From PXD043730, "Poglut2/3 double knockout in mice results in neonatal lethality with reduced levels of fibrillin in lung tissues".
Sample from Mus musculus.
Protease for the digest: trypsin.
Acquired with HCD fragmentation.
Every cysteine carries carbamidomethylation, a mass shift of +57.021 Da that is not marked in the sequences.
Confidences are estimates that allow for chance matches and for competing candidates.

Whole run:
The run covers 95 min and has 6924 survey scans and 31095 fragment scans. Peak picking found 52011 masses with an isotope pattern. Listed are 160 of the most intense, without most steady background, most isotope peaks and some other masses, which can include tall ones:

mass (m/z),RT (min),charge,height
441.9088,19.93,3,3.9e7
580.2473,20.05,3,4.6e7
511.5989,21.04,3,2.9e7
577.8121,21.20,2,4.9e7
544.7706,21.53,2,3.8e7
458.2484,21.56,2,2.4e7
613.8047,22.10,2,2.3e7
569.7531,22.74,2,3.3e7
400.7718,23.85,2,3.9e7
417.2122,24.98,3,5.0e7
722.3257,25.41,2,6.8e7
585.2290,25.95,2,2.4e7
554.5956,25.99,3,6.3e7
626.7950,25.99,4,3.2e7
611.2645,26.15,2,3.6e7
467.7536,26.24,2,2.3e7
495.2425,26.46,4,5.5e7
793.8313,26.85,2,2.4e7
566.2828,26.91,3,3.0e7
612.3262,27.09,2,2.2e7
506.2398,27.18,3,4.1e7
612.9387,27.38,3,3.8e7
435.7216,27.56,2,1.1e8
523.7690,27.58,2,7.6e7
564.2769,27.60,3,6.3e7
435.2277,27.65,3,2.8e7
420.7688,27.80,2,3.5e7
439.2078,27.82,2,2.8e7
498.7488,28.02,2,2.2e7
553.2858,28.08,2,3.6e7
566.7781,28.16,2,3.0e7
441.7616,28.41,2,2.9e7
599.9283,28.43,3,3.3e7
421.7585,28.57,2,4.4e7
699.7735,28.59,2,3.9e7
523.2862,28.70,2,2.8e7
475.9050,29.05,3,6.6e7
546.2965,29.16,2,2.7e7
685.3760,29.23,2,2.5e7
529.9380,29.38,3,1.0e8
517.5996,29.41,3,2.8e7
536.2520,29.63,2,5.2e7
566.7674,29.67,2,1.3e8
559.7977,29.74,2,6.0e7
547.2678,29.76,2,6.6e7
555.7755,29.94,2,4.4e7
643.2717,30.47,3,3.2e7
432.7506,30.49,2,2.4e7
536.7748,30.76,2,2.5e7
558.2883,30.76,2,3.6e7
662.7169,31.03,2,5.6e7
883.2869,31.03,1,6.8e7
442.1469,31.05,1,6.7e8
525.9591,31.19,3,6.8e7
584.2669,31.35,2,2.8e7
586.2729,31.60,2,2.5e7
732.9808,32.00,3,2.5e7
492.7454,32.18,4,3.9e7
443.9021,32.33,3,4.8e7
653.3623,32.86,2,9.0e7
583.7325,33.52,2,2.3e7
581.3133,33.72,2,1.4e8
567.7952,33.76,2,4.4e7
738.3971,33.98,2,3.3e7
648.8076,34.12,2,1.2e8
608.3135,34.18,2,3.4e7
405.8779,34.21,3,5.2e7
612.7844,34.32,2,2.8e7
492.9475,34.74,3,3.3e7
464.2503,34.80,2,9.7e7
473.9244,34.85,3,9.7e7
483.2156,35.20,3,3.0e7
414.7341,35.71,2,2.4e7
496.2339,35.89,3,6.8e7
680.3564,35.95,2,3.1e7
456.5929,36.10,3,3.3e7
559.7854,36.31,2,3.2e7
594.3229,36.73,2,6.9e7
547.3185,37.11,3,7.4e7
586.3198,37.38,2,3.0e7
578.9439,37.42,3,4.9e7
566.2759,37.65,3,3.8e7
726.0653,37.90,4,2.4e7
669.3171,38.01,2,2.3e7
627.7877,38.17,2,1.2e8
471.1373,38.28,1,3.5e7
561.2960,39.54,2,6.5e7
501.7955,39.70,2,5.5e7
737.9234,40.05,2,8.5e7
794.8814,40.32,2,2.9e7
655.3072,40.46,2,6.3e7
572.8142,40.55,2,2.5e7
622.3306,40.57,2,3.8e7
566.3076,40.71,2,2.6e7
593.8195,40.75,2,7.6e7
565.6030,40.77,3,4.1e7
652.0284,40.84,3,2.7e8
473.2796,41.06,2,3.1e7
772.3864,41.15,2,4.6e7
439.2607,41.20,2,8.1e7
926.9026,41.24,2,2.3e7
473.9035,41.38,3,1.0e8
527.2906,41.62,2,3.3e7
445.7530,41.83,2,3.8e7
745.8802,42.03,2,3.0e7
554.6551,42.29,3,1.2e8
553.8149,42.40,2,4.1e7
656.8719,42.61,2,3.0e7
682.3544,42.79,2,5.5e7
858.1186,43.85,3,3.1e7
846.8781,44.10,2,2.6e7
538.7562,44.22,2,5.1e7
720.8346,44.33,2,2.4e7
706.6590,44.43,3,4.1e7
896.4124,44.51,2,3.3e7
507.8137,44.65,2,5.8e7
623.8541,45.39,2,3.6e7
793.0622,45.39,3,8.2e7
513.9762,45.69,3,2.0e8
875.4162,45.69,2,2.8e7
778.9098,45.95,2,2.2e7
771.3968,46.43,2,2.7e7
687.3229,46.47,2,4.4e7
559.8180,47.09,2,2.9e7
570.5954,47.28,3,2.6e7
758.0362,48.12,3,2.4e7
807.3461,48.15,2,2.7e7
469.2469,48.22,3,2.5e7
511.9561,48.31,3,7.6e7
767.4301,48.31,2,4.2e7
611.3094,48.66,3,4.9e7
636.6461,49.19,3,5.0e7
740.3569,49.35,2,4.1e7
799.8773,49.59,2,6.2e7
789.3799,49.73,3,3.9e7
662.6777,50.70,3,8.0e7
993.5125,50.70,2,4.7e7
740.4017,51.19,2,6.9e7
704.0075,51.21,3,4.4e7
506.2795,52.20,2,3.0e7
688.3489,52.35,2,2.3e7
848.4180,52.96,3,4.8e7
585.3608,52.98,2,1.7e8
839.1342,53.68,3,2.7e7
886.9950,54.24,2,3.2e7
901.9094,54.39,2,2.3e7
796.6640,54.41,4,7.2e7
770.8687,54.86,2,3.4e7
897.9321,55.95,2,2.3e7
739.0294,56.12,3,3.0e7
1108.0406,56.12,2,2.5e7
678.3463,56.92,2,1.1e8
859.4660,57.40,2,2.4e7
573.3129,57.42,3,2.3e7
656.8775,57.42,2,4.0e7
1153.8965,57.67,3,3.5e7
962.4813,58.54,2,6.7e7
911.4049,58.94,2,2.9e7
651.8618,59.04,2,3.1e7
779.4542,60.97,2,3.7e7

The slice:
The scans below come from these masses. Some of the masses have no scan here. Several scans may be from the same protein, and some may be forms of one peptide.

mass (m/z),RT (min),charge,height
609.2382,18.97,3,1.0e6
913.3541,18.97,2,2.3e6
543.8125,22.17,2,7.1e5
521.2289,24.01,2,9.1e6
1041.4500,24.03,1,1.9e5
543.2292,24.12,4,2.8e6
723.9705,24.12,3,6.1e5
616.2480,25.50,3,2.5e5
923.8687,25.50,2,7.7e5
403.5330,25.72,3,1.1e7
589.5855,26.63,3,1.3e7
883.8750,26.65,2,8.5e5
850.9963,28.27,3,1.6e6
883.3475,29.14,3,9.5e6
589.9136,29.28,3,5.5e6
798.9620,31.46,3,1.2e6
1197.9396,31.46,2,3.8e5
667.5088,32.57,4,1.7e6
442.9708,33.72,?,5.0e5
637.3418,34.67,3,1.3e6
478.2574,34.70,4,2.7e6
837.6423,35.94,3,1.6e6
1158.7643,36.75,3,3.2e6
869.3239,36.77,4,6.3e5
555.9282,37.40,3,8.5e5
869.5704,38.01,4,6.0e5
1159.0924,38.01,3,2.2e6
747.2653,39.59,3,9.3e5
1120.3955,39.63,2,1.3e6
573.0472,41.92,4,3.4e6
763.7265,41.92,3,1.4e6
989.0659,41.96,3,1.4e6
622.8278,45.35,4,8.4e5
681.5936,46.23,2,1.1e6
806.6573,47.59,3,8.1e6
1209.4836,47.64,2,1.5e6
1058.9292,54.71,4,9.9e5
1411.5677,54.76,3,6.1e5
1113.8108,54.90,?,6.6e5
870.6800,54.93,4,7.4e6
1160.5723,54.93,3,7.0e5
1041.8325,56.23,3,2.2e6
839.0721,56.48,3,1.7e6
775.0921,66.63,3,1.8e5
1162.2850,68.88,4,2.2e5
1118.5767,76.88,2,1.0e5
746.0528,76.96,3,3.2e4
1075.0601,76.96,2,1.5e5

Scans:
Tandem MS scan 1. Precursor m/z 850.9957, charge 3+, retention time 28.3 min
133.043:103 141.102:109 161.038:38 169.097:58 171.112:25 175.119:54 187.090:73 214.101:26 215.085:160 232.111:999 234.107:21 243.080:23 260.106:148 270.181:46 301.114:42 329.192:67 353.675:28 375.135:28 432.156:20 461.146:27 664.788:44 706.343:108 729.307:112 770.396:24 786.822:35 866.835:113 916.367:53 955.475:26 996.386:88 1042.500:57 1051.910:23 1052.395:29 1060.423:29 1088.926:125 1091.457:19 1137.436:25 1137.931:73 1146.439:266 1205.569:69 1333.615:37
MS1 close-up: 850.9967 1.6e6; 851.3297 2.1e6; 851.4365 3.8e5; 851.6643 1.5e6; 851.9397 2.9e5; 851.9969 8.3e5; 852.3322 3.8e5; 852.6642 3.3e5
ID: CVN(deam)GQCVCDEGYTGEDCSQRR, high, 99%
Source protein: Tenascin (Tnc, Q80YX1)
Fragment assignments: 133.04 (a(1)), 175.12 (y(1)), 232.11 (a(2)), 260.11 (b(2)), 301.11 (internal-N(deam)GQ), 353.68 (y(5)^2), 375.14 (b(3)), 432.16 (b(4)), 461.15 (internal-N(deam)GQC), 664.79 (y(11)^2), 706.34 (y(5)), 729.31 (y(12)^2), 786.82 (y(13)^2), 866.84 (y(14)^2), 916.37 (y(15)^2), 996.39 (y(16)^2), 1051.91 (y(17)-17^2), 1060.42 (y(17)^2), 1088.93 (y(18)^2), 1091.46 (y(9)-17), 1137.44 (y(19)-18^2), 1137.93 (y(19)-17^2), 1146.44 (y(19)^2)

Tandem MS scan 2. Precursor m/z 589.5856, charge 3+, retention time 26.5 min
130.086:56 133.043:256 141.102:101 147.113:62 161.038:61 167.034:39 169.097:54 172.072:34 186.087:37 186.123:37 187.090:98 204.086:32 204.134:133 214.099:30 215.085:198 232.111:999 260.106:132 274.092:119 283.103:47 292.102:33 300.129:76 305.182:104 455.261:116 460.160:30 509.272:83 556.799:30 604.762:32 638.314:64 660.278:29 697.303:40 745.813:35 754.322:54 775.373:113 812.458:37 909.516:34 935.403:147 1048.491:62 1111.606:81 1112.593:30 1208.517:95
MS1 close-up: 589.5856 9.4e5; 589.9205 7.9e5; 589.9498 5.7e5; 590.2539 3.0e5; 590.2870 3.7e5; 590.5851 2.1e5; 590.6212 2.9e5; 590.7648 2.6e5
ID: CVNGQCICHEGFTGK, high, 99%
Source protein: Tenascin (Tnc, Q80YX1)
Fragment assignments: 130.09 (y(1)-17), 133.04 (a(1)), 147.11 (y(1)), 172.07 (internal-NG), 186.09 (internal-GQ), 186.12 (y(2)-18), 204.13 (y(2)), 232.11 (a(2)), 260.11 (b(2)), 300.13 (internal-NGQ), 305.18 (y(3)), 460.16 (internal-NGQC), 509.27 (y(5)), 604.76 (y(10)^2), 638.31 (y(6)), 660.28 (y(11)-17^2), 697.30 (y(12)^2), 745.81 (y(13)-17^2), 754.32 (y(13)^2), 775.37 (y(7)), 935.40 (y(8)), 1048.49 (y(9)), 1208.52 (y(10))

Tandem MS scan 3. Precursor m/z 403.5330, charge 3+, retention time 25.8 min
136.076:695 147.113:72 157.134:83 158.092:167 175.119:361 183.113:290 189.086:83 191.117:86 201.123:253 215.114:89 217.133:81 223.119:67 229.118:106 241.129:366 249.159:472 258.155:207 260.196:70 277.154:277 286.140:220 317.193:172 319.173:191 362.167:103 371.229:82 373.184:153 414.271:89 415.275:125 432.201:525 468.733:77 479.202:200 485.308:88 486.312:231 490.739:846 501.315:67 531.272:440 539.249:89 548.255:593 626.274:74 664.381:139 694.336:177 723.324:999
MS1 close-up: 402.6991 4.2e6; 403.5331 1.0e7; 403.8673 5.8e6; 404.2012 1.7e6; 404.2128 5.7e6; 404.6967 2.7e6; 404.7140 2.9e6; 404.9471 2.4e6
ID: LDTRPFCSGR, high, 99%
Source protein: Tenascin (Tnc, Q80YX1)
Fragment assignments: 158.09 (y(1)-17), 175.12 (y(1)), 201.12 (a(2)), 215.11 (y(2)-17), 229.12 (b(2)), 258.16 (internal-TR), 319.17 (y(3)), 362.17 (y(6)^2), 373.18 (internal-DTR), 479.20 (y(4)), 490.74 (y(8)^2), 539.25 (y(9)-18^2), 548.26 (y(9)^2), 626.27 (y(5)), 723.32 (y(6))

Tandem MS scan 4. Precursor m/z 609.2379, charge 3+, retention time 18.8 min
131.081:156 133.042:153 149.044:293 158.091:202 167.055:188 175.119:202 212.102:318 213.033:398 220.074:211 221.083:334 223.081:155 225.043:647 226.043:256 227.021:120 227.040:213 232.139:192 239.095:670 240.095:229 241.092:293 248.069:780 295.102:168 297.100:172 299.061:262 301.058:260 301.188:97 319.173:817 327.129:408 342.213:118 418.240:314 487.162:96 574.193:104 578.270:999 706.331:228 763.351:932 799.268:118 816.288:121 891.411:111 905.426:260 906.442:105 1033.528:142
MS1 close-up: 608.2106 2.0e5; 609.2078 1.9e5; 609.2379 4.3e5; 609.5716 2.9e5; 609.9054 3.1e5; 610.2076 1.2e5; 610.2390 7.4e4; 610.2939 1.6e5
ID: SCPNDCSNQGQCVSGR, high, 99%
Source protein: Tenascin (Tnc, Q80YX1)
Fragment assignments: 133.04 (Imm-C(cam)), 158.09 (y(1)-17), 175.12 (y(1)), 212.10 (internal-PN), 220.07 (a(2)), 232.14 (y(2)), 248.07 (b(2)), 319.17 (y(3)), 327.13 (internal-PND), 418.24 (y(4)), 487.16 (internal-CPND), 574.19 (b(5)), 578.27 (y(5)), 706.33 (y(6)), 763.35 (y(7)), 891.41 (y(8))

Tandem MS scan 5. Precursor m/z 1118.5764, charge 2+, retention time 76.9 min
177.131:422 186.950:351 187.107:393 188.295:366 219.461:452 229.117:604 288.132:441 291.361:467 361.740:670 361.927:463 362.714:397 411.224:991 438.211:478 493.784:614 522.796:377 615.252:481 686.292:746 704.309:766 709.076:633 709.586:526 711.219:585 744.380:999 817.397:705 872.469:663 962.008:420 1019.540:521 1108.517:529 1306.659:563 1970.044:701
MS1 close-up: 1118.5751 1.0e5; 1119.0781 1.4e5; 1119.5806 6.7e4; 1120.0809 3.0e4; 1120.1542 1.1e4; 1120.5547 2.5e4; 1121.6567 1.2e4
ID: DVTDTTALITWFKPLAEIDS, fairly high, 90%
Source protein: Tenascin (Tnc, Q80YX1)
Fragment assignments: 187.11 (a(2)), 411.22 (internal-PLAE), 615.25 (b(6)-18), 686.29 (b(7)-18), 704.31 (b(7)), 744.38 (y(7)), 817.40 (b(8)), 872.47 (y(8)), 1019.54 (y(9)), 1306.66 (y(11))

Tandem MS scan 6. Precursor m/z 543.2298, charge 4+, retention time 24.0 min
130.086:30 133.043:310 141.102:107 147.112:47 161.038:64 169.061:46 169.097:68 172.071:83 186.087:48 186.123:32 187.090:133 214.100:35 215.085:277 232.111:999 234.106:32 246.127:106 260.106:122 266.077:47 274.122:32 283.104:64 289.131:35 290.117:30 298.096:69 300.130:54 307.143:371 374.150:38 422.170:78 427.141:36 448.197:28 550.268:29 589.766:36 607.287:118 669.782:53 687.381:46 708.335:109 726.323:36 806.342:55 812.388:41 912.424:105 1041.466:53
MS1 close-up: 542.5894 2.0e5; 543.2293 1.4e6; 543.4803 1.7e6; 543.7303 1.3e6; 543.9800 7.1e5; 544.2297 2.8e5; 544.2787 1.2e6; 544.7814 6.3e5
Against scan 2, this peptide measures about 403.16 Da heavier. Shared peaks include scan 2's b(2) and y(1). Moved by the same mass, divided by the ion's charge: that scan's y(2) to 607.29 (y(5) here), y(3) to 708.34 (y(6) here), y(5) to 912.42 (y(8) here), y(6) to 1041.47 (y(9) here), y(10)^2 to 806.34 (y(13)^2 here).
ID: CVNGQCICHEGFTGKDCK, high, 99%
Source protein: Tenascin (Tnc, Q80YX1)
Fragment assignments: 130.09 (y(1)-17), 133.04 (a(1)), 147.11 (y(1)), 172.07 (internal-NG), 186.09 (internal-GQ), 186.12 (internal-GK), 232.11 (a(2)), 246.13 (internal-CI-28), 260.11 (b(2)), 274.12 (internal-CI), 289.13 (y(2)-18), 290.12 (y(2)-17), 298.10 (internal-CH), 300.13 (internal-NGQ), 307.14 (y(2)), 374.15 (b(3)), 422.17 (y(3)), 427.14 (internal-CHE), 550.27 (y(4)), 589.77 (y(10)^2), 607.29 (y(5)), 669.78 (y(11)^2), 708.34 (y(6)), 726.32 (y(12)^2), 806.34 (y(13)^2), 912.42 (y(8)), 1041.47 (y(9))

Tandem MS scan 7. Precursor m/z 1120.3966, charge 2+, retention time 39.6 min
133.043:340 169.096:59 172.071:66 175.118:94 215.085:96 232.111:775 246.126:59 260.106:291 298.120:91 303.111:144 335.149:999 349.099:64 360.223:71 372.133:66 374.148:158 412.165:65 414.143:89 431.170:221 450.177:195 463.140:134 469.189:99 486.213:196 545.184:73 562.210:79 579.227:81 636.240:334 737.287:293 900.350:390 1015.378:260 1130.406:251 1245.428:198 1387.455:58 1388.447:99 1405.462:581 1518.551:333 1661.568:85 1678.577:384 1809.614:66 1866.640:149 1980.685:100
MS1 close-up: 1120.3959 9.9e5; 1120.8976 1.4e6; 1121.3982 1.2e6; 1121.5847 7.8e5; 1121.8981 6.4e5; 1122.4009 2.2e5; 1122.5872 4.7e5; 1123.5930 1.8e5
ID: CVNGMCICDDDYTGEDCR, high, 99%
Source protein: Tenascin (Tnc, Q80YX1)
Fragment assignments: 133.04 (a(1)), 172.07 (internal-NG), 175.12 (y(1)), 232.11 (a(2)), 260.11 (b(2)), 303.11 (internal-NGM), 335.15 (y(2)), 349.10 (internal-GMC), 374.15 (b(3)), 414.14 (b(4)-17), 431.17 (b(4)), 450.18 (y(3)), 463.14 (internal-NGMC), 545.18 (b(5)-17), 562.21 (b(5)), 636.24 (y(5)), 737.29 (y(6)), 900.35 (y(7)), 1015.38 (y(8)), 1130.41 (y(9)), 1245.43 (y(10)), 1387.46 (y(11)-18), 1388.45 (y(11)-17), 1405.46 (y(11)), 1518.55 (y(12)), 1661.57 (b(14)), 1678.58 (y(13)), 1809.61 (y(14)), 1866.64 (y(15)), 1980.69 (y(16))

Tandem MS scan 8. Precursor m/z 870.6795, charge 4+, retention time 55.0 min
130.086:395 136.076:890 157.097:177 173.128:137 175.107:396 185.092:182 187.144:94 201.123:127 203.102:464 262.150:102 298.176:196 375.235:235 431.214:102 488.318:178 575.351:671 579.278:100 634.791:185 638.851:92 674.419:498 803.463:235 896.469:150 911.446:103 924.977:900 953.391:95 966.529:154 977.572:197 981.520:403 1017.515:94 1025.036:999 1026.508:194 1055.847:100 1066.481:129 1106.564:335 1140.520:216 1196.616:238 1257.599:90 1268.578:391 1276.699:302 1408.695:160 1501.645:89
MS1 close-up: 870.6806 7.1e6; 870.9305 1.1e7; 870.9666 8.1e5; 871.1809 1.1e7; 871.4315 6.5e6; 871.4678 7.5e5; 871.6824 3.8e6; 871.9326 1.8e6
ID: TTIDLTHEDNQYSIGNLRPDTEYEVSLISR, high, 99%
Source protein: Tenascin (Tnc, Q80YX1)
Fragment assignments: 136.08 (Imm-Y), 173.13 (internal-SI-28), 175.11 (a(2)), 185.09 (b(2)-18), 201.12 (internal-SI), 203.10 (b(2)), 262.15 (y(2)), 298.18 (b(3)-18), 375.24 (y(3)), 431.21 (b(4)), 488.32 (y(4)), 575.35 (y(5)), 634.79 (b(11)^2), 674.42 (y(6)), 803.46 (y(7)), 896.47 (y(15)^2), 911.45 (b(8)), 924.98 (y(16)^2), 966.53 (y(8)), 981.52 (y(17)^2), 1025.04 (y(18)^2), 1106.56 (y(19)^2), 1140.52 (b(10)), 1196.62 (y(10)), 1257.60 (b(22)^2), 1268.58 (b(11)), 1408.70 (y(12)), 1501.65 (b(13)-17)

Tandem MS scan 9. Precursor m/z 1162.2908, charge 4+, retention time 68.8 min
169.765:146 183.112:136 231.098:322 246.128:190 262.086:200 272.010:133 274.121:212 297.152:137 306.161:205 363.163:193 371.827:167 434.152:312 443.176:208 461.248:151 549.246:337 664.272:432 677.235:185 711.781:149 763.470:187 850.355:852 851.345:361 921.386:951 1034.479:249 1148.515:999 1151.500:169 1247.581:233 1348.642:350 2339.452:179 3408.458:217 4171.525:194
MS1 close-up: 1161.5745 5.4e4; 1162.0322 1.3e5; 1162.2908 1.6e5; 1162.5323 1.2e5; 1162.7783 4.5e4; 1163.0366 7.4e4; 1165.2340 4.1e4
ID: CICNEGYTGIDCSEVSPPKDLIVTEVTEETVNLAWDNEMR selected as M+2, fairly high, 90%
Source protein: Tenascin (Tnc, Q80YX1)
Fragment assignments: 231.10 (internal-TE), 246.13 (a(2)), 274.12 (b(2)), 306.16 (y(2)), 434.15 (b(3)), 549.25 (y(4)), 664.27 (y(5)), 677.24 (b(5)), 850.36 (y(6)), 921.39 (y(7)), 1034.48 (y(8)), 1148.52 (y(9)), 1247.58 (y(10)), 1348.64 (y(11))

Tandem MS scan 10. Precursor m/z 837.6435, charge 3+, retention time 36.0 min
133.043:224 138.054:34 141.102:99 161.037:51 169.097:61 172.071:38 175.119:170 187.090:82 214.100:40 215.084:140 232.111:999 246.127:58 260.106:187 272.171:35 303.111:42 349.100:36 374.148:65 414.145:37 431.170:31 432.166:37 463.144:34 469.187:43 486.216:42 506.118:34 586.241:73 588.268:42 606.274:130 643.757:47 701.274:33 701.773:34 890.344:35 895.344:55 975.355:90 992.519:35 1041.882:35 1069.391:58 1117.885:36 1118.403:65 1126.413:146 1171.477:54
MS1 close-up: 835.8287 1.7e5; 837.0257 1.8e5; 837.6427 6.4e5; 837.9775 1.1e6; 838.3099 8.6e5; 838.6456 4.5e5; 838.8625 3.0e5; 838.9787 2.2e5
Against scan 7, the neutral mass is about 271.13 Da heavier. Shared peaks include scan 7's b(2), b(3), b(4) and y(1). Moved by the same mass: scan 7's y(2) to 606.27 (y(4) here), y(7) to 1171.48 (y(9) here).
ID: CVNGMCICDDDYTGEDCRDR, high, 99%
Source protein: Tenascin (Tnc, Q80YX1)
Fragment assignments: 133.04 (a(1)), 172.07 (internal-NG), 175.12 (y(1)), 232.11 (a(2)), 260.11 (b(2)), 303.11 (internal-NGM), 349.10 (internal-GMC), 374.15 (b(3)), 414.15 (b(4)-17), 431.17 (b(4)), 432.17 (internal-DCR), 463.14 (internal-NGMC), 506.12 (internal-CDDD), 586.24 (y(9)^2), 588.27 (y(4)-18), 606.27 (y(4)), 643.76 (y(10)^2), 701.27 (y(11)^2), 701.77 (y(11)^2 isotope), 890.34 (y(7)-17), 895.34 (y(14)^2), 975.36 (y(15)^2), 1069.39 (y(17)^2), 1117.89 (y(18)-17^2), 1126.41 (y(18)^2), 1171.48 (y(9))

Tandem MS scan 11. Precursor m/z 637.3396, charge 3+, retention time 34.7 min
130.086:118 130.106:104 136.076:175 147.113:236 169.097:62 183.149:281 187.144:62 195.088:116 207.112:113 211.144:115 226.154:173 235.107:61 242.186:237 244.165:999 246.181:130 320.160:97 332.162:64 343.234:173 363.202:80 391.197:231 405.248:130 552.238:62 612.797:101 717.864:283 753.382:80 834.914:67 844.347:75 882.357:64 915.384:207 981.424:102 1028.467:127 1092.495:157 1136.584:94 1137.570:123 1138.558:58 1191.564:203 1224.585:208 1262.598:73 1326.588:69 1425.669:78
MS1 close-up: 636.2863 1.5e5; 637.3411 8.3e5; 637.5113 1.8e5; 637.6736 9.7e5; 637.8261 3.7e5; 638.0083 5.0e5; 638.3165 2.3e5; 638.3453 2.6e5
ID: IKYAPISGGDHAEIDVPK, fairly high, 90%
Source protein: Tenascin (Tnc, Q80YX1)
Fragment assignments: 130.09 (y(1)-17), 136.08 (Imm-Y), 147.11 (y(1)), 169.10 (internal-AP), 183.15 (internal-PI-28), 207.11 (internal-YA-28), 211.14 (internal-PI), 226.15 (y(2)-18), 235.11 (internal-YA), 242.19 (b(2)), 244.17 (y(2)), 332.16 (internal-YAP), 343.23 (y(3)), 363.20 (internal-KYA), 405.25 (b(3)), 612.80 (y(12)^2), 717.86 (y(14)^2), 753.38 (y(15)^2), 834.91 (y(16)^2), 1224.59 (y(12))

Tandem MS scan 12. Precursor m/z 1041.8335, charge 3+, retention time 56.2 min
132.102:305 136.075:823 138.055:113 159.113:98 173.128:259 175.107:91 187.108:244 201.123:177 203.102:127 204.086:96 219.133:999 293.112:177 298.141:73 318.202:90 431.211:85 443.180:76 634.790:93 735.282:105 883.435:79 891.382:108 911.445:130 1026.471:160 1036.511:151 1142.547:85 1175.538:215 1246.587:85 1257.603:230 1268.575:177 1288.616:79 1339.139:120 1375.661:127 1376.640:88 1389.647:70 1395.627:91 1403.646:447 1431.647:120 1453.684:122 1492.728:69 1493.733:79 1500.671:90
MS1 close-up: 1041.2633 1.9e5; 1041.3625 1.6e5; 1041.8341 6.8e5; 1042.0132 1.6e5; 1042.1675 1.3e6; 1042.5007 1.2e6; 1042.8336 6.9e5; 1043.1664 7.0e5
Relative to scan 8, this peptide measures about 356.21 Da lighter. Recurring here: that scan's b(2), b(4), b(8), b(11), b(11)^2 and b(22)^2. Moved by the same mass: that scan's y(5) to 219.13 (y(2) here), y(6) to 318.20 (y(3) here).
ID: TTIDLTHEDNQYSIGNLRPDTEYEVSL, high, 99%
Source protein: Tenascin (Tnc, Q80YX1)
Fragment assignments: 132.10 (y(1)), 136.08 (Imm-Y), 159.11 (internal-VS-28), 175.11 (a(2)), 187.11 (internal-VS), 201.12 (y(2)-18), 203.10 (b(2)), 219.13 (y(2)), 293.11 (internal-EY), 318.20 (y(3)), 431.21 (b(4)), 443.18 (internal-PDTE), 634.79 (b(11)^2), 735.28 (internal-PDTEYE), 911.45 (b(8)), 1026.47 (b(9)), 1036.51 (b(18)^2), 1142.55 (b(20)^2), 1257.60 (b(22)^2), 1268.58 (b(11)), 1403.65 (b(24)^2), 1431.65 (b(12)), 1492.73 (y(13)), 1493.73 (y(13) isotope), 1500.67 (b(13)-18)

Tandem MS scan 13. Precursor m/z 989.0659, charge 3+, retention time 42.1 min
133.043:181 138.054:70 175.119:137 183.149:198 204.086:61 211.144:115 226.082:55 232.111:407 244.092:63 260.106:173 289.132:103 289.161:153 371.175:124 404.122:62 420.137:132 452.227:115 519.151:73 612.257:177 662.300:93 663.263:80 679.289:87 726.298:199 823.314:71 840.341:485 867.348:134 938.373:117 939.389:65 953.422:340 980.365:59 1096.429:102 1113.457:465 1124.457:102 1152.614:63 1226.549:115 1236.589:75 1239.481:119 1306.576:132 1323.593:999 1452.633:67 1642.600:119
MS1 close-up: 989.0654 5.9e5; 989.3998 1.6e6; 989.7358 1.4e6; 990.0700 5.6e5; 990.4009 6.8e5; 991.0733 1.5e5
ID: CVCKDGFAGEDCNEPLCLNNCYNR, high, 99%
Source protein: Tenascin (Tnc, Q80YX1)
Fragment assignments: 133.04 (a(1)), 175.12 (y(1)), 183.15 (internal-PL-28), 211.14 (internal-PL), 226.08 (internal-NE-18), 232.11 (a(2)), 244.09 (internal-NE), 260.11 (b(2)), 289.13 (internal-CK), 289.16 (y(2)), 371.18 (internal-PLC), 404.12 (internal-CNE), 420.14 (b(3)), 452.23 (y(3)), 519.15 (internal-EDCN), 612.26 (y(4)), 662.30 (y(10)^2), 663.26 (b(5)), 726.30 (y(5)), 823.31 (y(6)-17), 840.34 (y(6)), 867.35 (b(7)), 953.42 (y(7)), 1096.43 (y(8)-17), 1113.46 (y(8)), 1124.46 (b(10)), 1226.55 (y(9)), 1239.48 (b(11)), 1306.58 (y(10)-17), 1323.59 (y(10)), 1452.63 (y(11)), 1642.60 (b(14))

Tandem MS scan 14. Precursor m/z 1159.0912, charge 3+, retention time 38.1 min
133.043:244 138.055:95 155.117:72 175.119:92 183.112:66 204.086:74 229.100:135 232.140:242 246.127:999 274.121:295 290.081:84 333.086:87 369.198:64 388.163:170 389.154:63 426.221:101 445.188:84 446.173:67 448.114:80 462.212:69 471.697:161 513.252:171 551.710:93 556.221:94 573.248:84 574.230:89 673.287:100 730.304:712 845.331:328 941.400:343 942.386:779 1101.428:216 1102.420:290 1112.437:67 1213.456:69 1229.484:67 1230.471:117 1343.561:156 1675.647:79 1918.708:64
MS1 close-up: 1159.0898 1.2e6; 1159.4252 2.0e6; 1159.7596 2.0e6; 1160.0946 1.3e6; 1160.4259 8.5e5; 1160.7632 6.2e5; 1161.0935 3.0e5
ID: CLNGQCECDDGFTGADCGDLQCPN(deam)GCSGHGR, high, 99%
Source protein: Tenascin (Tnc, Q80YX1)
Fragment assignments: 133.04 (a(1)), 175.12 (y(1)), 232.14 (y(2)), 246.13 (a(2)), 274.12 (b(2)), 290.08 (internal-CE), 333.09 (internal-DCG), 369.20 (y(3)), 388.16 (b(3)), 426.22 (y(4)), 445.19 (b(4)), 446.17 (internal-CGDL), 448.11 (internal-CDDG), 471.70 (y(9)^2), 513.25 (y(5)), 551.71 (y(10)^2), 556.22 (b(5)-17), 573.25 (b(5)), 673.29 (y(6)), 730.30 (y(7)), 845.33 (y(8)), 942.39 (y(9)), 1102.42 (y(10)), 1112.44 (y(21)^2), 1213.46 (y(11)-17), 1230.47 (y(11)), 1343.56 (y(12)), 1675.65 (y(15)), 1918.71 (y(18))

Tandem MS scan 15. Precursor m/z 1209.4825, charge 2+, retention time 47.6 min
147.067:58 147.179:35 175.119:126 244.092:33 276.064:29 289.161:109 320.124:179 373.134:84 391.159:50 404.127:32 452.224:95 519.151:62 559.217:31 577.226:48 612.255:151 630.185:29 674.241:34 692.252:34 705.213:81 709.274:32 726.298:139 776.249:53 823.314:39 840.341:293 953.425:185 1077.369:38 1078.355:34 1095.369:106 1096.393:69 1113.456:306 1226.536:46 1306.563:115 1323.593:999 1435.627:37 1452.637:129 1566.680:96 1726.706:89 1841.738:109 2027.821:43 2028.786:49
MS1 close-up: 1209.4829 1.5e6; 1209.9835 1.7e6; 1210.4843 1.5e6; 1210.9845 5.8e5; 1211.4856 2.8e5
Compared with scan 13, this peptide measures about 547.23 Da lighter. The peaks in common include scan 13's y(4), y(5), y(6), y(7), y(8), y(9), y(10) and y(11). Shifted by that mass: scan 13's b(7) to 320.12 (b(3) here), b(10) to 577.23 (b(6) here), b(11) to 692.25 (b(7) here), b(14) to 1095.37 (b(10) here).
ID: DGFAGEDCNEPLCLNNCYNR, high, 99%
Source protein: Tenascin (Tnc, Q80YX1)
Fragment assignments: 175.12 (y(1)), 244.09 (internal-NE), 276.06 (internal-DC), 289.16 (y(2)), 320.12 (b(3)), 373.13 (internal-AGED), 391.16 (b(4)), 452.22 (y(3)), 519.15 (internal-EDCN), 559.22 (b(6)-18), 577.23 (b(6)), 612.26 (y(4)), 674.24 (b(7)-18), 692.25 (b(7)), 709.27 (y(5)-17), 726.30 (y(5)), 823.31 (y(6)-17), 840.34 (y(6)), 953.43 (y(7)), 1095.37 (b(10)), 1113.46 (y(8)), 1226.54 (y(9)), 1306.56 (y(10)-17), 1323.59 (y(10)), 1452.64 (y(11)), 1566.68 (y(12)), 1726.71 (y(13)), 1841.74 (y(14))

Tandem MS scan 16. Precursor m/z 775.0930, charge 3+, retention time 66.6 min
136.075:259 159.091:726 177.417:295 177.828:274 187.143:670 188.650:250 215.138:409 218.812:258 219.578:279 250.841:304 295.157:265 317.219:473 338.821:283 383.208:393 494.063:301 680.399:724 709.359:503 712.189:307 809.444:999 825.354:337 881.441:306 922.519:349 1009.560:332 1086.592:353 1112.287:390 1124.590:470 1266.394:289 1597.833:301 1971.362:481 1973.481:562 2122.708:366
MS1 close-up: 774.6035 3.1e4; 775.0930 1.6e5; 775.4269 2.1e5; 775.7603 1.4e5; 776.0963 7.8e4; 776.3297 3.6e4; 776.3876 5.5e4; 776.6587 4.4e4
ID: ITWFKPLAEIDSIELSYGIK, fairly high, 90%
Source protein: Tenascin (Tnc, Q80YX1)
Fragment assignments: 136.08 (Imm-Y), 159.09 (Imm-W), 187.14 (a(2)), 215.14 (b(2)), 317.22 (y(3)), 383.21 (b(3)-18), 680.40 (y(6)), 809.44 (y(7)), 922.52 (y(8)), 1009.56 (y(9)), 1086.59 (b(9)), 1124.59 (y(10))

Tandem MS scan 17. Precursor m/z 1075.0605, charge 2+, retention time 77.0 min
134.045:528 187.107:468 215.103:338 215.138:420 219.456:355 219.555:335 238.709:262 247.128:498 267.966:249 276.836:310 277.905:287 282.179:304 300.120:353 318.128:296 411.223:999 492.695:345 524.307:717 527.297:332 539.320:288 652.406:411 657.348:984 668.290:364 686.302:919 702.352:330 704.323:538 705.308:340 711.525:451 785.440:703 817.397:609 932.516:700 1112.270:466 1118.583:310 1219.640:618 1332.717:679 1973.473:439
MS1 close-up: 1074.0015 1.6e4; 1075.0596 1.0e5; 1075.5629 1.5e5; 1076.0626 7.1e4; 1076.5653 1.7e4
Compared with scan 5, the neutral mass is about 87.03 Da lighter. The peaks in common include scan 5's b(7) and b(8). Shifted by that mass: scan 5's y(7) to 657.35 (y(6) here), y(8) to 785.44 (y(7) here), y(9) to 932.52 (y(8) here), y(11) to 1219.64 (y(10) here).
ID: DVTDTTALITWFKPLAEID, high, 99%
Source protein: Tenascin (Tnc, Q80YX1)
Fragment assignments: 134.05 (y(1)), 187.11 (a(2)), 215.10 (b(2)), 215.14 (internal-IT), 247.13 (y(2)), 300.12 (internal-TDT-18), 318.13 (internal-TDT), 411.22 (internal-PLAE), 524.31 (internal-PLAEI), 657.35 (y(6)), 686.30 (b(7)-18), 704.32 (b(7)), 785.44 (y(7)), 817.40 (b(8)), 932.52 (y(8)), 1118.58 (y(9)), 1219.64 (y(10)), 1332.72 (y(11))

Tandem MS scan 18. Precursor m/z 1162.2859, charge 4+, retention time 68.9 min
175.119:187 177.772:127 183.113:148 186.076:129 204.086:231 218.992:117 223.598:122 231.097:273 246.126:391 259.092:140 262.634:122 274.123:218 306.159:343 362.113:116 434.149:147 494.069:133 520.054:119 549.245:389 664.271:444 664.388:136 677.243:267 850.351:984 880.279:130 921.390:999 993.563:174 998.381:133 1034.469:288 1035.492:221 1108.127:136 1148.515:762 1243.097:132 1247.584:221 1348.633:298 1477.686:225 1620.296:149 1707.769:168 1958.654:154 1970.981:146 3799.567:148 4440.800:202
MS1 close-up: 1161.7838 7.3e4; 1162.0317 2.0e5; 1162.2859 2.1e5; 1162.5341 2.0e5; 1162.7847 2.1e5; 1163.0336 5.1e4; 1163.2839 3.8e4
ID: CICNEGYTGIDCSEVSPPKDLIVTEVTEETVNLAWDNEMR selected as M+2, fairly high, 90%
Source protein: Tenascin (Tnc, Q80YX1)
Fragment assignments: 175.12 (y(1)), 231.10 (internal-TE), 246.13 (a(2)), 259.09 (internal-EE), 274.12 (b(2)), 306.16 (y(2)), 434.15 (b(3)), 549.25 (y(4)), 664.27 (y(5)), 677.24 (b(5)), 850.35 (y(6)), 921.39 (y(7)), 998.38 (b(8)), 1034.47 (y(8)), 1148.52 (y(9)), 1247.58 (y(10)), 1348.63 (y(11)), 1477.69 (y(12)), 1707.77 (y(14))

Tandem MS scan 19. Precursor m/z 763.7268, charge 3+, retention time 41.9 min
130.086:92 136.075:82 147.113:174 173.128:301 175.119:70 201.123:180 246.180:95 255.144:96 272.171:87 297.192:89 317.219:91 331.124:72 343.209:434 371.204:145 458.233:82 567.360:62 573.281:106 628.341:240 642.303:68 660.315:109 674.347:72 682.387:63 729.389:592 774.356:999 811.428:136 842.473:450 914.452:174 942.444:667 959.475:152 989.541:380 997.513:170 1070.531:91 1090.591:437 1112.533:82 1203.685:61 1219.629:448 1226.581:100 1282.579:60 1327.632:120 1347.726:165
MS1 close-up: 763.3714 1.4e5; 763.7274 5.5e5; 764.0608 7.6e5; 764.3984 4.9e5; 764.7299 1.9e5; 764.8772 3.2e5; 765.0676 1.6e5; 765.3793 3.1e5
ID: RVDMASNPAKETFITGLDAPR, high, 99%
Source protein: Tenascin (Tnc, Q80YX1)
Fragment assignments: 175.12 (y(1)), 255.14 (y(2)-17), 272.17 (y(2)), 297.19 (internal-PAK), 343.21 (y(3)), 371.20 (b(3)), 458.23 (y(4)), 573.28 (b(5)), 628.34 (y(6)), 642.30 (b(6)-18), 660.32 (b(6)), 674.35 (internal-PAKETF), 729.39 (y(7)), 774.36 (b(7)), 842.47 (y(8)), 914.45 (a(9)), 942.44 (b(9)), 989.54 (y(9)), 1070.53 (b(10)), 1090.59 (y(10)), 1219.63 (y(11)), 1347.73 (y(12))

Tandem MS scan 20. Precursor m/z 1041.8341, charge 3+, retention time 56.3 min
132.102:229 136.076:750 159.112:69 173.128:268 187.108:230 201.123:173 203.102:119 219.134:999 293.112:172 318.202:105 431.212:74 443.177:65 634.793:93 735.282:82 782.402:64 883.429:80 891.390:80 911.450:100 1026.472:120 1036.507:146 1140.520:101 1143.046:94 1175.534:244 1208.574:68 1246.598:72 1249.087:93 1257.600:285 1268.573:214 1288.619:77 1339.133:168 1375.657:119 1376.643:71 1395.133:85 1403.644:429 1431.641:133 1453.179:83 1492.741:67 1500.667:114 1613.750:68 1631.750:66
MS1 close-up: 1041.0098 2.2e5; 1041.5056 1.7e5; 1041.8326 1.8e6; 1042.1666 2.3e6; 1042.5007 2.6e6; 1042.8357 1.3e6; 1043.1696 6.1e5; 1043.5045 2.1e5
Same precursor as scan 12 and at about the same time. The peaks in common include scan 12's b(12), b(18)^2, b(22)^2, b(24)^2, y(1), y(2), y(3) and y(13).
ID: TTIDLTHEDNQYSIGNLRPDTEYEVSL, high, 99%
Source protein: Tenascin (Tnc, Q80YX1)
Fragment assignments: 132.10 (y(1)), 136.08 (Imm-Y), 159.11 (internal-VS-28), 187.11 (internal-VS), 201.12 (y(2)-18), 203.10 (b(2)), 219.13 (y(2)), 293.11 (internal-EY), 318.20 (y(3)), 431.21 (b(4)), 443.18 (internal-PDTE), 634.79 (b(11)^2), 735.28 (internal-PDTEYE), 782.40 (b(7)), 911.45 (b(8)), 1026.47 (b(9)), 1036.51 (b(18)^2), 1140.52 (b(10)), 1208.57 (y(10)), 1249.09 (b(22)-17^2), 1257.60 (b(22)^2), 1268.57 (b(11)), 1339.13 (b(23)^2), 1395.13 (b(24)-17^2), 1403.64 (b(24)^2), 1431.64 (b(12)), 1453.18 (b(25)^2), 1492.74 (y(13)), 1500.67 (b(13)-18), 1613.75 (b(14)-18), 1631.75 (b(14))

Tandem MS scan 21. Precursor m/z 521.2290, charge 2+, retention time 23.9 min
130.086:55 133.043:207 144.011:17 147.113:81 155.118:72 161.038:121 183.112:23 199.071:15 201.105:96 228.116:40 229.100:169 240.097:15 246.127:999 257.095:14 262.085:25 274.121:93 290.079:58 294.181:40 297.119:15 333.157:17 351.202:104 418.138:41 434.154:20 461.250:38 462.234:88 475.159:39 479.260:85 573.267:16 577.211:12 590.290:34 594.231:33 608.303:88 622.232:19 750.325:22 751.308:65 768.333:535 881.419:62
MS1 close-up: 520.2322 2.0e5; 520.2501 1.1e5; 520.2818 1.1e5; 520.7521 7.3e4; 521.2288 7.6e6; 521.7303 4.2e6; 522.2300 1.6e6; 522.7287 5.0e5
ID: CICEQGFK, high, 99%
Source protein: Tenascin (Tnc, Q80YX1)
Fragment assignments: 130.09 (y(1)-17), 133.04 (a(1)), 147.11 (y(1)), 246.13 (a(2)), 262.09 (internal-CE-28), 274.12 (b(2)), 290.08 (internal-CE), 294.18 (y(2)), 333.16 (internal-QGF), 351.20 (y(3)), 418.14 (internal-CEQ), 434.15 (b(3)), 461.25 (y(4)-18), 462.23 (y(4)-17), 475.16 (internal-CEQG), 479.26 (y(4)), 590.29 (y(5)-18), 608.30 (y(5)), 750.33 (y(6)-18), 751.31 (y(6)-17), 768.33 (y(6)), 881.42 (y(7))

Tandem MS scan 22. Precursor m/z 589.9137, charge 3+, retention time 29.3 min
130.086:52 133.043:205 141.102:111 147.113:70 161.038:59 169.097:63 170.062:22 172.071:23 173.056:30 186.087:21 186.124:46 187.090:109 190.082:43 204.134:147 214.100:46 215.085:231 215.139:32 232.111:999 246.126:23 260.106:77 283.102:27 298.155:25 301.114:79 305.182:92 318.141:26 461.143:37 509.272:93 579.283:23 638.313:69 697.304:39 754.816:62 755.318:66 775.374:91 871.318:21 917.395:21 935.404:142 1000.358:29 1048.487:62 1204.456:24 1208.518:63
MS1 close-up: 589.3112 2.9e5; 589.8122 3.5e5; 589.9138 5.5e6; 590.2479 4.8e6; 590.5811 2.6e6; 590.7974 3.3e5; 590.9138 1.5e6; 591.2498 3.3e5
Relative to scan 2, this peptide measures about 0.98 Da heavier. The peaks in common include scan 2's y(3), y(5), y(6), y(7), y(8), y(9), y(10) and y(12)^2. Moved by the same mass, divided by the ion's charge: scan 2's y(13)^2 to 754.82.
ID: CVN(deam)GQCICHEGFTGK, high, 99%
Source protein: Tenascin (Tnc, Q80YX1)
Fragment assignments: 130.09 (y(1)-17), 133.04 (a(1)), 147.11 (y(1)), 173.06 (internal-N(deam)G), 186.09 (internal-GQ), 186.12 (y(2)-18), 204.13 (y(2)), 232.11 (a(2)), 260.11 (b(2)), 301.11 (internal-N(deam)GQ), 305.18 (y(3)), 461.14 (internal-N(deam)GQC), 509.27 (y(5)), 638.31 (y(6)), 697.30 (y(12)^2), 754.82 (y(13)^2), 755.32 (y(13)^2 isotope), 775.37 (y(7)), 917.40 (y(8)-18), 935.40 (y(8)), 1048.49 (y(9)), 1208.52 (y(10))

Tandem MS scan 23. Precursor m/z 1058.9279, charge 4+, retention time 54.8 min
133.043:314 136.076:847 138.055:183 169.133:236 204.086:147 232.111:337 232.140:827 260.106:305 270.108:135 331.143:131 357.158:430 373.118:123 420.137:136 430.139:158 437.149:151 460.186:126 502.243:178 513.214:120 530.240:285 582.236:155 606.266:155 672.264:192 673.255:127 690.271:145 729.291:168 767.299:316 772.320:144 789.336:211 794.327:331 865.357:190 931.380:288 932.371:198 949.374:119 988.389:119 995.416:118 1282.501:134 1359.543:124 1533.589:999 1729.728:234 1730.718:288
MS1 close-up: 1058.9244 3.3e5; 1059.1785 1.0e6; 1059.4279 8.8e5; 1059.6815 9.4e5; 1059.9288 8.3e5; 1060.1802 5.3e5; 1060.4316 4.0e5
ID: CVNGVCVCFEGYAGPDCGLEVCPVPCSEEHGMCVDGR, fairly high, 90%
Source protein: Tenascin (Tnc, Q80YX1)
Fragment assignments: 133.04 (a(1)), 136.08 (Imm-Y), 232.11 (a(2)), 232.14 (y(2)), 260.11 (b(2)), 270.11 (internal-GPD), 331.14 (internal-CGL), 357.16 (internal-VCP), 373.12 (internal-PDC), 420.14 (internal-CVC), 430.14 (internal-GPDC), 437.15 (internal-CFE), 460.19 (internal-CGLE), 502.24 (a(5)), 513.21 (b(5)-17), 530.24 (b(5)), 606.27 (y(5)), 672.26 (b(6)-18), 690.27 (b(6)), 767.30 (y(13)^2), 772.32 (b(7)-17), 789.34 (b(7)), 794.33 (y(7)), 865.36 (y(15)^2), 931.38 (y(8)), 949.37 (b(8)), 1282.50 (b(11)), 1533.59 (y(13))

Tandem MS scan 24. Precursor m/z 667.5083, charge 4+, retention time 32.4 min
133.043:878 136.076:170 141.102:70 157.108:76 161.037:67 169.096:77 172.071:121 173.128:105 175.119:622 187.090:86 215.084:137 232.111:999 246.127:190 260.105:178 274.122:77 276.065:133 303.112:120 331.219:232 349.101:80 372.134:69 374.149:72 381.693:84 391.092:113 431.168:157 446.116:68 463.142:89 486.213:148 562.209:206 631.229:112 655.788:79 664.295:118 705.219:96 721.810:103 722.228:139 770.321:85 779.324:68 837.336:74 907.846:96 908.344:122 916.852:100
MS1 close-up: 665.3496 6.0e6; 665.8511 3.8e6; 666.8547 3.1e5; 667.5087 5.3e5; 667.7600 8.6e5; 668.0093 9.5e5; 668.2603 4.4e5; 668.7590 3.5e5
Against scan 10, the neutral mass is about 156.10 Da heavier. The peaks in common include scan 10's b(2), b(3), b(4) and y(1). Moved by the same mass, divided by the ion's charge: scan 10's y(9)^2 to 664.30 (y(10)^2 here), y(10)^2 to 721.81 (y(11)^2 here), y(11)^2 to 779.32 (y(12)^2 here).
ID: CVNGMCICDDDYTGEDCRDRR, high, 99%
Source protein: Tenascin (Tnc, Q80YX1)
Fragment assignments: 133.04 (a(1)), 136.08 (Imm-Y), 157.11 (y(1)-18), 172.07 (internal-NG), 175.12 (y(1)), 232.11 (a(2)), 246.13 (internal-CI-28), 260.11 (b(2)), 274.12 (internal-CI), 276.07 (internal-CD), 303.11 (internal-NGM), 331.22 (y(2)), 349.10 (internal-GMC), 374.15 (b(3)), 381.69 (y(5)^2), 391.09 (internal-CDD), 431.17 (b(4)), 463.14 (internal-NGMC), 562.21 (b(5)), 655.79 (y(10)-17^2), 664.30 (y(10)^2), 705.22 (b(6)-17), 721.81 (y(11)^2), 722.23 (b(6)), 770.32 (y(12)-18^2), 779.32 (y(12)^2), 907.85 (y(14)-18^2), 908.34 (y(14)-17^2), 916.85 (y(14)^2)

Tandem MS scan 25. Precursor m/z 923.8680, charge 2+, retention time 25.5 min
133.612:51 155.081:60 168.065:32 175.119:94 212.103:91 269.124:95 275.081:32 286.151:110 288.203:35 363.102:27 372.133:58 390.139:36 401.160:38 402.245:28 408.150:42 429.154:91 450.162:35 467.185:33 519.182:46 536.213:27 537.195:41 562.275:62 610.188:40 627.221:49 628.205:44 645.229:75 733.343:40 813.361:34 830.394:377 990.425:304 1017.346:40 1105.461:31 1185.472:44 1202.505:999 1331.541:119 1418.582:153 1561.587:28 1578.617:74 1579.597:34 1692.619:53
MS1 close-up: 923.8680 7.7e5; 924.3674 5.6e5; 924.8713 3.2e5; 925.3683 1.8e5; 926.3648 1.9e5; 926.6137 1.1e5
ID: GPNCSEPDCPGNCNLR, high, 99%
Source protein: Tenascin (Tnc, Q80YX1)
Fragment assignments: 155.08 (b(2)), 175.12 (y(1)), 212.10 (internal-PN), 269.12 (b(3)), 275.08 (internal-NC), 288.20 (y(2)), 372.13 (internal-PNC), 401.16 (a(4)), 402.25 (y(3)), 429.15 (b(4)), 562.28 (y(4)), 627.22 (b(6)-18), 628.21 (b(6)-17), 645.23 (b(6)), 733.34 (y(6)), 813.36 (y(7)-17), 830.39 (y(7)), 990.43 (y(8)), 1017.35 (b(9)), 1105.46 (y(9)), 1185.47 (y(10)-17), 1202.51 (y(10)), 1331.54 (y(11)), 1418.58 (y(12)), 1561.59 (y(13)-17), 1578.62 (y(13))

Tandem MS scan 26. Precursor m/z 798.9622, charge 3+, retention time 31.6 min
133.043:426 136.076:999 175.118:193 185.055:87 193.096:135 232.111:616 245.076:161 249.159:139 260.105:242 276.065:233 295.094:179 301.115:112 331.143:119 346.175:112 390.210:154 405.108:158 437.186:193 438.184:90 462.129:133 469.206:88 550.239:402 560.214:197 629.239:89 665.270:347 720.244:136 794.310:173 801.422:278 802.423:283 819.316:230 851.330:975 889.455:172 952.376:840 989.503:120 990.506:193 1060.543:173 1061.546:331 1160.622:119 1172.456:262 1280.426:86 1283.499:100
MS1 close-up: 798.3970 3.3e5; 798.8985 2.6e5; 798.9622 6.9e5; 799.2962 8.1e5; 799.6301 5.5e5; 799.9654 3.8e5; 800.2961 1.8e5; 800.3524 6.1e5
Relative to scan 1, this peptide measures about 156.10 Da lighter. Shared peaks include scan 1's b(2) and y(1). Shifted by that mass: scan 1's y(5) to 550.24 (y(4) here).
ID: CVN(deam)GQCVCDEGYTGEDCSQR, fairly high, 95%
Source protein: Tenascin (Tnc, Q80YX1)
Fragment assignments: 133.04 (a(1)), 136.08 (Imm-Y), 175.12 (y(1)), 232.11 (a(2)), 245.08 (internal-DE), 260.11 (b(2)), 276.07 (internal-CD), 301.12 (internal-N(deam)GQ), 390.21 (y(3)), 405.11 (internal-CDE), 462.13 (internal-CDEG), 550.24 (y(4)), 560.21 (b(5)), 665.27 (y(5)), 720.24 (b(6)), 794.31 (y(6)), 819.32 (b(7)), 851.33 (y(7)), 952.38 (y(8)), 1172.46 (y(10)), 1280.43 (b(11)), 1283.50 (y(11)-18)

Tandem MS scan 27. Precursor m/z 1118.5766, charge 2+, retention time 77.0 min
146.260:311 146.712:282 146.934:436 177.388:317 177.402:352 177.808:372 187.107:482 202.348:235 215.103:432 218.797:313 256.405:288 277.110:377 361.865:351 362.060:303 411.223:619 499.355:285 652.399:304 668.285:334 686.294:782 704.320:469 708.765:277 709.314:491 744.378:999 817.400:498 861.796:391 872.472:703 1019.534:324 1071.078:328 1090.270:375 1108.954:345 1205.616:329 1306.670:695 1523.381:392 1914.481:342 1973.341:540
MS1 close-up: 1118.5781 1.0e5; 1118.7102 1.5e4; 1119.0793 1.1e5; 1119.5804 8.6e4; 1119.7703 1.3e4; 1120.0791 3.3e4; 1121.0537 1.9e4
The same precursor as scan 5 and at about the same time. Shared peaks include that scan's b(7), b(8), y(7), y(8), y(9) and y(11).
ID: DVTDTTALITWFKPLAEIDS, fairly high, 90%
Source protein: Tenascin (Tnc, Q80YX1)
Fragment assignments: 187.11 (a(2)), 215.10 (b(2)), 411.22 (internal-PLAE), 686.29 (b(7)-18), 704.32 (b(7)), 744.38 (y(7)), 817.40 (b(8)), 872.47 (y(8)), 1019.53 (y(9)), 1205.62 (y(10)), 1306.67 (y(11))

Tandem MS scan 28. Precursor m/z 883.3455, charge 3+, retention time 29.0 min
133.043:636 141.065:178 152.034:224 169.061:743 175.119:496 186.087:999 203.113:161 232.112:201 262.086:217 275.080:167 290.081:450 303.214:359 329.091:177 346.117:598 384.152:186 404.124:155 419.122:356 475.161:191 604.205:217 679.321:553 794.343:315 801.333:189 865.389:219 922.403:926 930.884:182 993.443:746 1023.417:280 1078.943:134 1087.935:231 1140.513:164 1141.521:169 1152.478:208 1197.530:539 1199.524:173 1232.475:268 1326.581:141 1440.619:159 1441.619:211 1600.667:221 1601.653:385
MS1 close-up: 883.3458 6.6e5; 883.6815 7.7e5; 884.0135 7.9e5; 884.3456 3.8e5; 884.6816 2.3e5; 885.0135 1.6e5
ID: GQCEEGQCVCNEGFAGADCSEKR, high, 99%
Source protein: Tenascin (Tnc, Q80YX1)
Fragment assignments: 133.04 (Imm-C(cam)), 169.06 (b(2)-17), 175.12 (y(1)), 186.09 (b(2)), 262.09 (internal-CE-28), 275.08 (internal-CN), 290.08 (internal-CE), 303.21 (y(2)), 329.09 (b(3)-17), 346.12 (b(3)), 404.12 (internal-CNE), 419.12 (internal-CEE), 475.16 (b(4)), 604.21 (b(5)), 679.32 (y(5)), 794.34 (y(6)), 865.39 (y(7)), 922.40 (y(8)), 993.44 (y(9)), 1140.51 (y(10)), 1141.52 (y(10) isotope), 1197.53 (y(11)), 1326.58 (y(12)), 1440.62 (y(13)), 1441.62 (y(13) isotope), 1600.67 (y(14))

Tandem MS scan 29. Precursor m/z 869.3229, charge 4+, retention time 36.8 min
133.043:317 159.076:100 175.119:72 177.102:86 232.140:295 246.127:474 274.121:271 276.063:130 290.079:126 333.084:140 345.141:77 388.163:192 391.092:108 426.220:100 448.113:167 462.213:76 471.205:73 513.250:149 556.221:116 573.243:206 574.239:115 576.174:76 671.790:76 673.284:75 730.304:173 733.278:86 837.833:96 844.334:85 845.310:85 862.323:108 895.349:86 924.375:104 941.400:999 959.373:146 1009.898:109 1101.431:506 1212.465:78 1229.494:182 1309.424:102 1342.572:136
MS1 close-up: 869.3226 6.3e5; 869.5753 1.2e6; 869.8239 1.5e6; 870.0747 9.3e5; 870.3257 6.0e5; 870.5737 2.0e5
Relative to scan 14, this peptide measures about 0.99 Da lighter. Shared peaks include scan 14's b(3), b(5), y(1), y(2), y(4), y(5), y(6) and y(7). Moved by the same mass, divided by the ion's charge: that scan's y(9) to 941.40, y(9)^2 to 471.21, y(10) to 1101.43, y(11) to 1229.49, y(12) to 1342.57.
ID: CLNGQCECDDGFTGADCGDLQCPNGCSGHGR, high, 99%
Source protein: Tenascin (Tnc, Q80YX1)
Fragment assignments: 133.04 (a(1)), 159.08 (internal-TG), 175.12 (y(1)), 232.14 (y(2)), 246.13 (a(2)), 274.12 (b(2)), 276.06 (internal-CD), 290.08 (internal-CE), 333.08 (internal-DCG), 345.14 (internal-TGAD), 388.16 (b(3)), 391.09 (internal-CDD), 426.22 (y(4)), 448.11 (internal-CDDG), 471.21 (y(9)^2), 513.25 (y(5)), 556.22 (b(5)-17), 573.24 (b(5)), 671.79 (y(12)^2), 673.28 (y(6)), 730.30 (y(7)), 733.28 (b(6)), 837.83 (y(15)^2), 862.32 (b(7)), 895.35 (y(16)^2), 924.38 (y(9)-17), 941.40 (y(9)), 959.37 (y(18)^2), 1009.90 (y(19)^2), 1101.43 (y(10)), 1212.47 (y(11)-17), 1229.49 (y(11)), 1309.42 (b(11)), 1342.57 (y(12))

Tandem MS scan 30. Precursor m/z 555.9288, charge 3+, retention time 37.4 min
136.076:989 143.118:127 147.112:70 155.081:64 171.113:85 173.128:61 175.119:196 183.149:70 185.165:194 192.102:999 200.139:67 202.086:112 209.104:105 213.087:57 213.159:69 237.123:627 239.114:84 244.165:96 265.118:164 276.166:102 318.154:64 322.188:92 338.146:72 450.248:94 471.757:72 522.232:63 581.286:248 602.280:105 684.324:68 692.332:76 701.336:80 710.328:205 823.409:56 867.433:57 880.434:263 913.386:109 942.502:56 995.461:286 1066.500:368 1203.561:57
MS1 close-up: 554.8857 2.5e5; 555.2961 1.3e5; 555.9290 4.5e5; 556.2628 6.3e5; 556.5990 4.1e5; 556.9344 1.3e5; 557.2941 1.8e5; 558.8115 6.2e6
ID: YTPTHADGLEMQFR, high, 99%
Source protein: Tenascin (Tnc, Q80YX1)
Fragment assignments: 136.08 (Imm-Y), 143.12 (internal-GL-28), 171.11 (internal-GL), 175.12 (y(1)), 209.10 (internal-HA), 237.12 (a(2)), 239.11 (internal-TH), 265.12 (b(2)), 322.19 (y(2)), 450.25 (y(3)), 522.23 (internal-PTHAD), 581.29 (y(4)), 602.28 (y(10)^2), 701.34 (y(12)^2), 710.33 (y(5)), 823.41 (y(6)), 880.43 (y(7)), 995.46 (y(8)), 1066.50 (y(9)), 1203.56 (y(10))

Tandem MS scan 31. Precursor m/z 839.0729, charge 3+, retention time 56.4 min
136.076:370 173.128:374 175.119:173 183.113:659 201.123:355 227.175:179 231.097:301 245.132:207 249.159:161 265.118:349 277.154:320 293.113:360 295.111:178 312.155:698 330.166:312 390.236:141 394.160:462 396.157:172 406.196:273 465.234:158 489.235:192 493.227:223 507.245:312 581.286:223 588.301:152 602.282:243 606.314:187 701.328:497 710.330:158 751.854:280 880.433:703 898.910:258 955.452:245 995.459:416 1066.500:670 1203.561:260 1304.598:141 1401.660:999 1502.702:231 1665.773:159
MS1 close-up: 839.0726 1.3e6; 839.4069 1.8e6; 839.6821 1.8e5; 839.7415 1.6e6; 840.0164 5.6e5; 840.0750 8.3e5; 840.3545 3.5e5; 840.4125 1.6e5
Compared with scan 30, the neutral mass is about 849.43 Da heavier. Recurring here: scan 30's y(4), y(5), y(7), y(8), y(9), y(10), y(10)^2 and y(12)^2.
ID: VTEYLIMYTPTHADGLEMQFR, high, 99%
Source protein: Tenascin (Tnc, Q80YX1)
Fragment assignments: 136.08 (Imm-Y), 173.13 (a(2)), 175.12 (y(1)), 183.11 (b(2)-18), 201.12 (b(2)), 227.18 (internal-LI), 231.10 (internal-TE), 245.13 (internal-IM), 249.16 (internal-YL-28), 265.12 (internal-YT), 277.15 (internal-YL), 293.11 (internal-EY), 295.11 (internal-MY), 312.16 (b(3)-18), 330.17 (b(3)), 390.24 (internal-YLI), 394.16 (internal-TEY), 396.16 (internal-MYT), 406.20 (internal-EYL), 465.23 (a(4)), 493.23 (b(4)), 507.25 (internal-TEYL), 581.29 (y(4)), 588.30 (b(5)-18), 602.28 (y(10)^2), 606.31 (b(5)), 701.33 (y(12)^2), 710.33 (y(5)), 751.85 (y(13)^2), 880.43 (y(7)), 898.91 (y(15)^2), 955.45 (y(16)^2), 995.46 (y(8)), 1066.50 (y(9)), 1203.56 (y(10)), 1304.60 (y(11)), 1401.66 (y(12)), 1502.70 (y(13)), 1665.77 (y(14))

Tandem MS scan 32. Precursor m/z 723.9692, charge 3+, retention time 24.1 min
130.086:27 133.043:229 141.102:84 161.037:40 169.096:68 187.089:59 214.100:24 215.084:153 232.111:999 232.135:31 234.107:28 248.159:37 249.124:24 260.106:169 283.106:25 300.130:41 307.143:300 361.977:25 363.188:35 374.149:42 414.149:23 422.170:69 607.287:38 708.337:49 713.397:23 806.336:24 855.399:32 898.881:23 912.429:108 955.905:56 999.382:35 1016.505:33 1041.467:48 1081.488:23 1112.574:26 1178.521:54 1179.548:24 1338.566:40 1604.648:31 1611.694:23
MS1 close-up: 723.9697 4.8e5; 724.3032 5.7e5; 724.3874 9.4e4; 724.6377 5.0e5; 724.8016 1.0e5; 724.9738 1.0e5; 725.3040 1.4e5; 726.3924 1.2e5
The same neutral mass as scan 6, in a different charge state and at about the same time. Recurring here: scan 6's b(3), y(2), y(3), y(5), y(6), y(8), y(9) and y(13)^2.
ID: CVNGQCICHEGFTGKDCK, high, 99%
Source protein: Tenascin (Tnc, Q80YX1)
Fragment assignments: 130.09 (y(1)-17), 133.04 (a(1)), 232.11 (a(2)), 249.12 (internal-FT), 260.11 (b(2)), 300.13 (internal-NGQ), 307.14 (y(2)), 374.15 (b(3)), 414.15 (b(4)-17), 422.17 (y(3)), 607.29 (y(5)), 708.34 (y(6)), 806.34 (y(13)^2), 855.40 (y(7)), 898.88 (y(15)^2), 912.43 (y(8)), 955.91 (y(16)^2), 1041.47 (y(9)), 1178.52 (y(10)), 1338.57 (y(11)), 1611.69 (y(13))

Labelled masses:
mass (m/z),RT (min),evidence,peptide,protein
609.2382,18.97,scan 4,SCPNDCSNQGQCVSGR,Tnc
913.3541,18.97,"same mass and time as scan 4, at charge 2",SCPNDCSNQGQCVSGR,Tnc
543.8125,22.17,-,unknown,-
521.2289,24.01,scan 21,CICEQGFK,Tnc
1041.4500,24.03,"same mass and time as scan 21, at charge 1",CICEQGFK,Tnc
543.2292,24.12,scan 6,CVNGQCICHEGFTGKDCK,Tnc
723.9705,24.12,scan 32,CVNGQCICHEGFTGKDCK,Tnc
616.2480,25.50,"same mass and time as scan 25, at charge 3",GPNCSEPDCPGNCNLR,Tnc
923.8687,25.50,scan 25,GPNCSEPDCPGNCNLR,Tnc
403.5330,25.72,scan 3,LDTRPFCSGR,Tnc
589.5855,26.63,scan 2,CVNGQCICHEGFTGK,Tnc
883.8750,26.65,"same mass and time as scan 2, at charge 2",CVNGQCICHEGFTGK,Tnc
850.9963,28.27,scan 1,CVN(deam)GQCVCDEGYTGEDCSQRR,Tnc
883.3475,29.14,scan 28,GQCEEGQCVCNEGFAGADCSEKR,Tnc
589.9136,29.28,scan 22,CVN(deam)GQCICHEGFTGK,Tnc
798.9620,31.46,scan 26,CVN(deam)GQCVCDEGYTGEDCSQR,Tnc
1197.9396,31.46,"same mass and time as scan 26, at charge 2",CVN(deam)GQCVCDEGYTGEDCSQR,Tnc
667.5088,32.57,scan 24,CVNGMCICDDDYTGEDCRDRR,Tnc
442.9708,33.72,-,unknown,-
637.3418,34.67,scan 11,IKYAPISGGDHAEIDVPK,Tnc
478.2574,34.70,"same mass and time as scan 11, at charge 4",IKYAPISGGDHAEIDVPK,Tnc
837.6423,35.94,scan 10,CVNGMCICDDDYTGEDCRDR,Tnc
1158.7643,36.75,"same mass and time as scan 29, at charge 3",CLNGQCECDDGFTGADCGDLQCPNGCSGHGR,Tnc
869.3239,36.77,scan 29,CLNGQCECDDGFTGADCGDLQCPNGCSGHGR,Tnc
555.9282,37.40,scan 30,YTPTHADGLEMQFR,Tnc
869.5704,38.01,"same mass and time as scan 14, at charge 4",CLNGQCECDDGFTGADCGDLQCPN(deam)GCSGHGR,Tnc
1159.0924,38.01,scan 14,CLNGQCECDDGFTGADCGDLQCPN(deam)GCSGHGR,Tnc
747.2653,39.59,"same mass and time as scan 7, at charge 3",CVNGMCICDDDYTGEDCR,Tnc
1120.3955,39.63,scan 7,CVNGMCICDDDYTGEDCR,Tnc
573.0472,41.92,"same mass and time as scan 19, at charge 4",RVDMASNPAKETFITGLDAPR,Tnc
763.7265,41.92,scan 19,RVDMASNPAKETFITGLDAPR,Tnc
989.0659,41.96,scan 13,CVCKDGFAGEDCNEPLCLNNCYNR,Tnc
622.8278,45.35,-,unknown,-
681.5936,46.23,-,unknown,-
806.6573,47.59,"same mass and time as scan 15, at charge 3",DGFAGEDCNEPLCLNNCYNR,Tnc
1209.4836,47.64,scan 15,DGFAGEDCNEPLCLNNCYNR,Tnc
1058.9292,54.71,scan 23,CVNGVCVCFEGYAGPDCGLEVCPVPCSEEHGMCVDGR,Tnc
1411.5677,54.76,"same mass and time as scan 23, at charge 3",CVNGVCVCFEGYAGPDCGLEVCPVPCSEEHGMCVDGR,Tnc
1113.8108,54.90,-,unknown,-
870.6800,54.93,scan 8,TTIDLTHEDNQYSIGNLRPDTEYEVSLISR,Tnc
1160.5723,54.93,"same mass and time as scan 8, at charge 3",TTIDLTHEDNQYSIGNLRPDTEYEVSLISR,Tnc
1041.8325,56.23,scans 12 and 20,TTIDLTHEDNQYSIGNLRPDTEYEVSL,Tnc
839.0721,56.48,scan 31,VTEYLIMYTPTHADGLEMQFR,Tnc
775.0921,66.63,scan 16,ITWFKPLAEIDSIELSYGIK,Tnc
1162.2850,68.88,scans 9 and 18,CICNEGYTGIDCSEVSPPKDLIVTEVTEETVNLAWDNEMR selected as M+2,Tnc
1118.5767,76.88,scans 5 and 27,DVTDTTALITWFKPLAEIDS,Tnc
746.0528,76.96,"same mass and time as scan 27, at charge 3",DVTDTTALITWFKPLAEIDS,Tnc
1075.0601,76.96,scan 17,DVTDTTALITWFKPLAEID,Tnc

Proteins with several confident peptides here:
- Scans 1, 2, 3, 4, 5, 6, 7, 8, 9, 10, 11, 12, 13, 14, 15, 16, 17, 18, 19, 20, 21, 22, 23, 24, 25, 26, 27, 28, 29, 30, 31 and 32: 26 peptides of Tenascin (Tnc, Q80YX1). These scans cover residues 155-164, 182-197, 231-291, 354-376, 387-438, 454-461, 480-500, 542-559, 593-669, 813-840, 847-897 and 925-942 of its 2110 residues.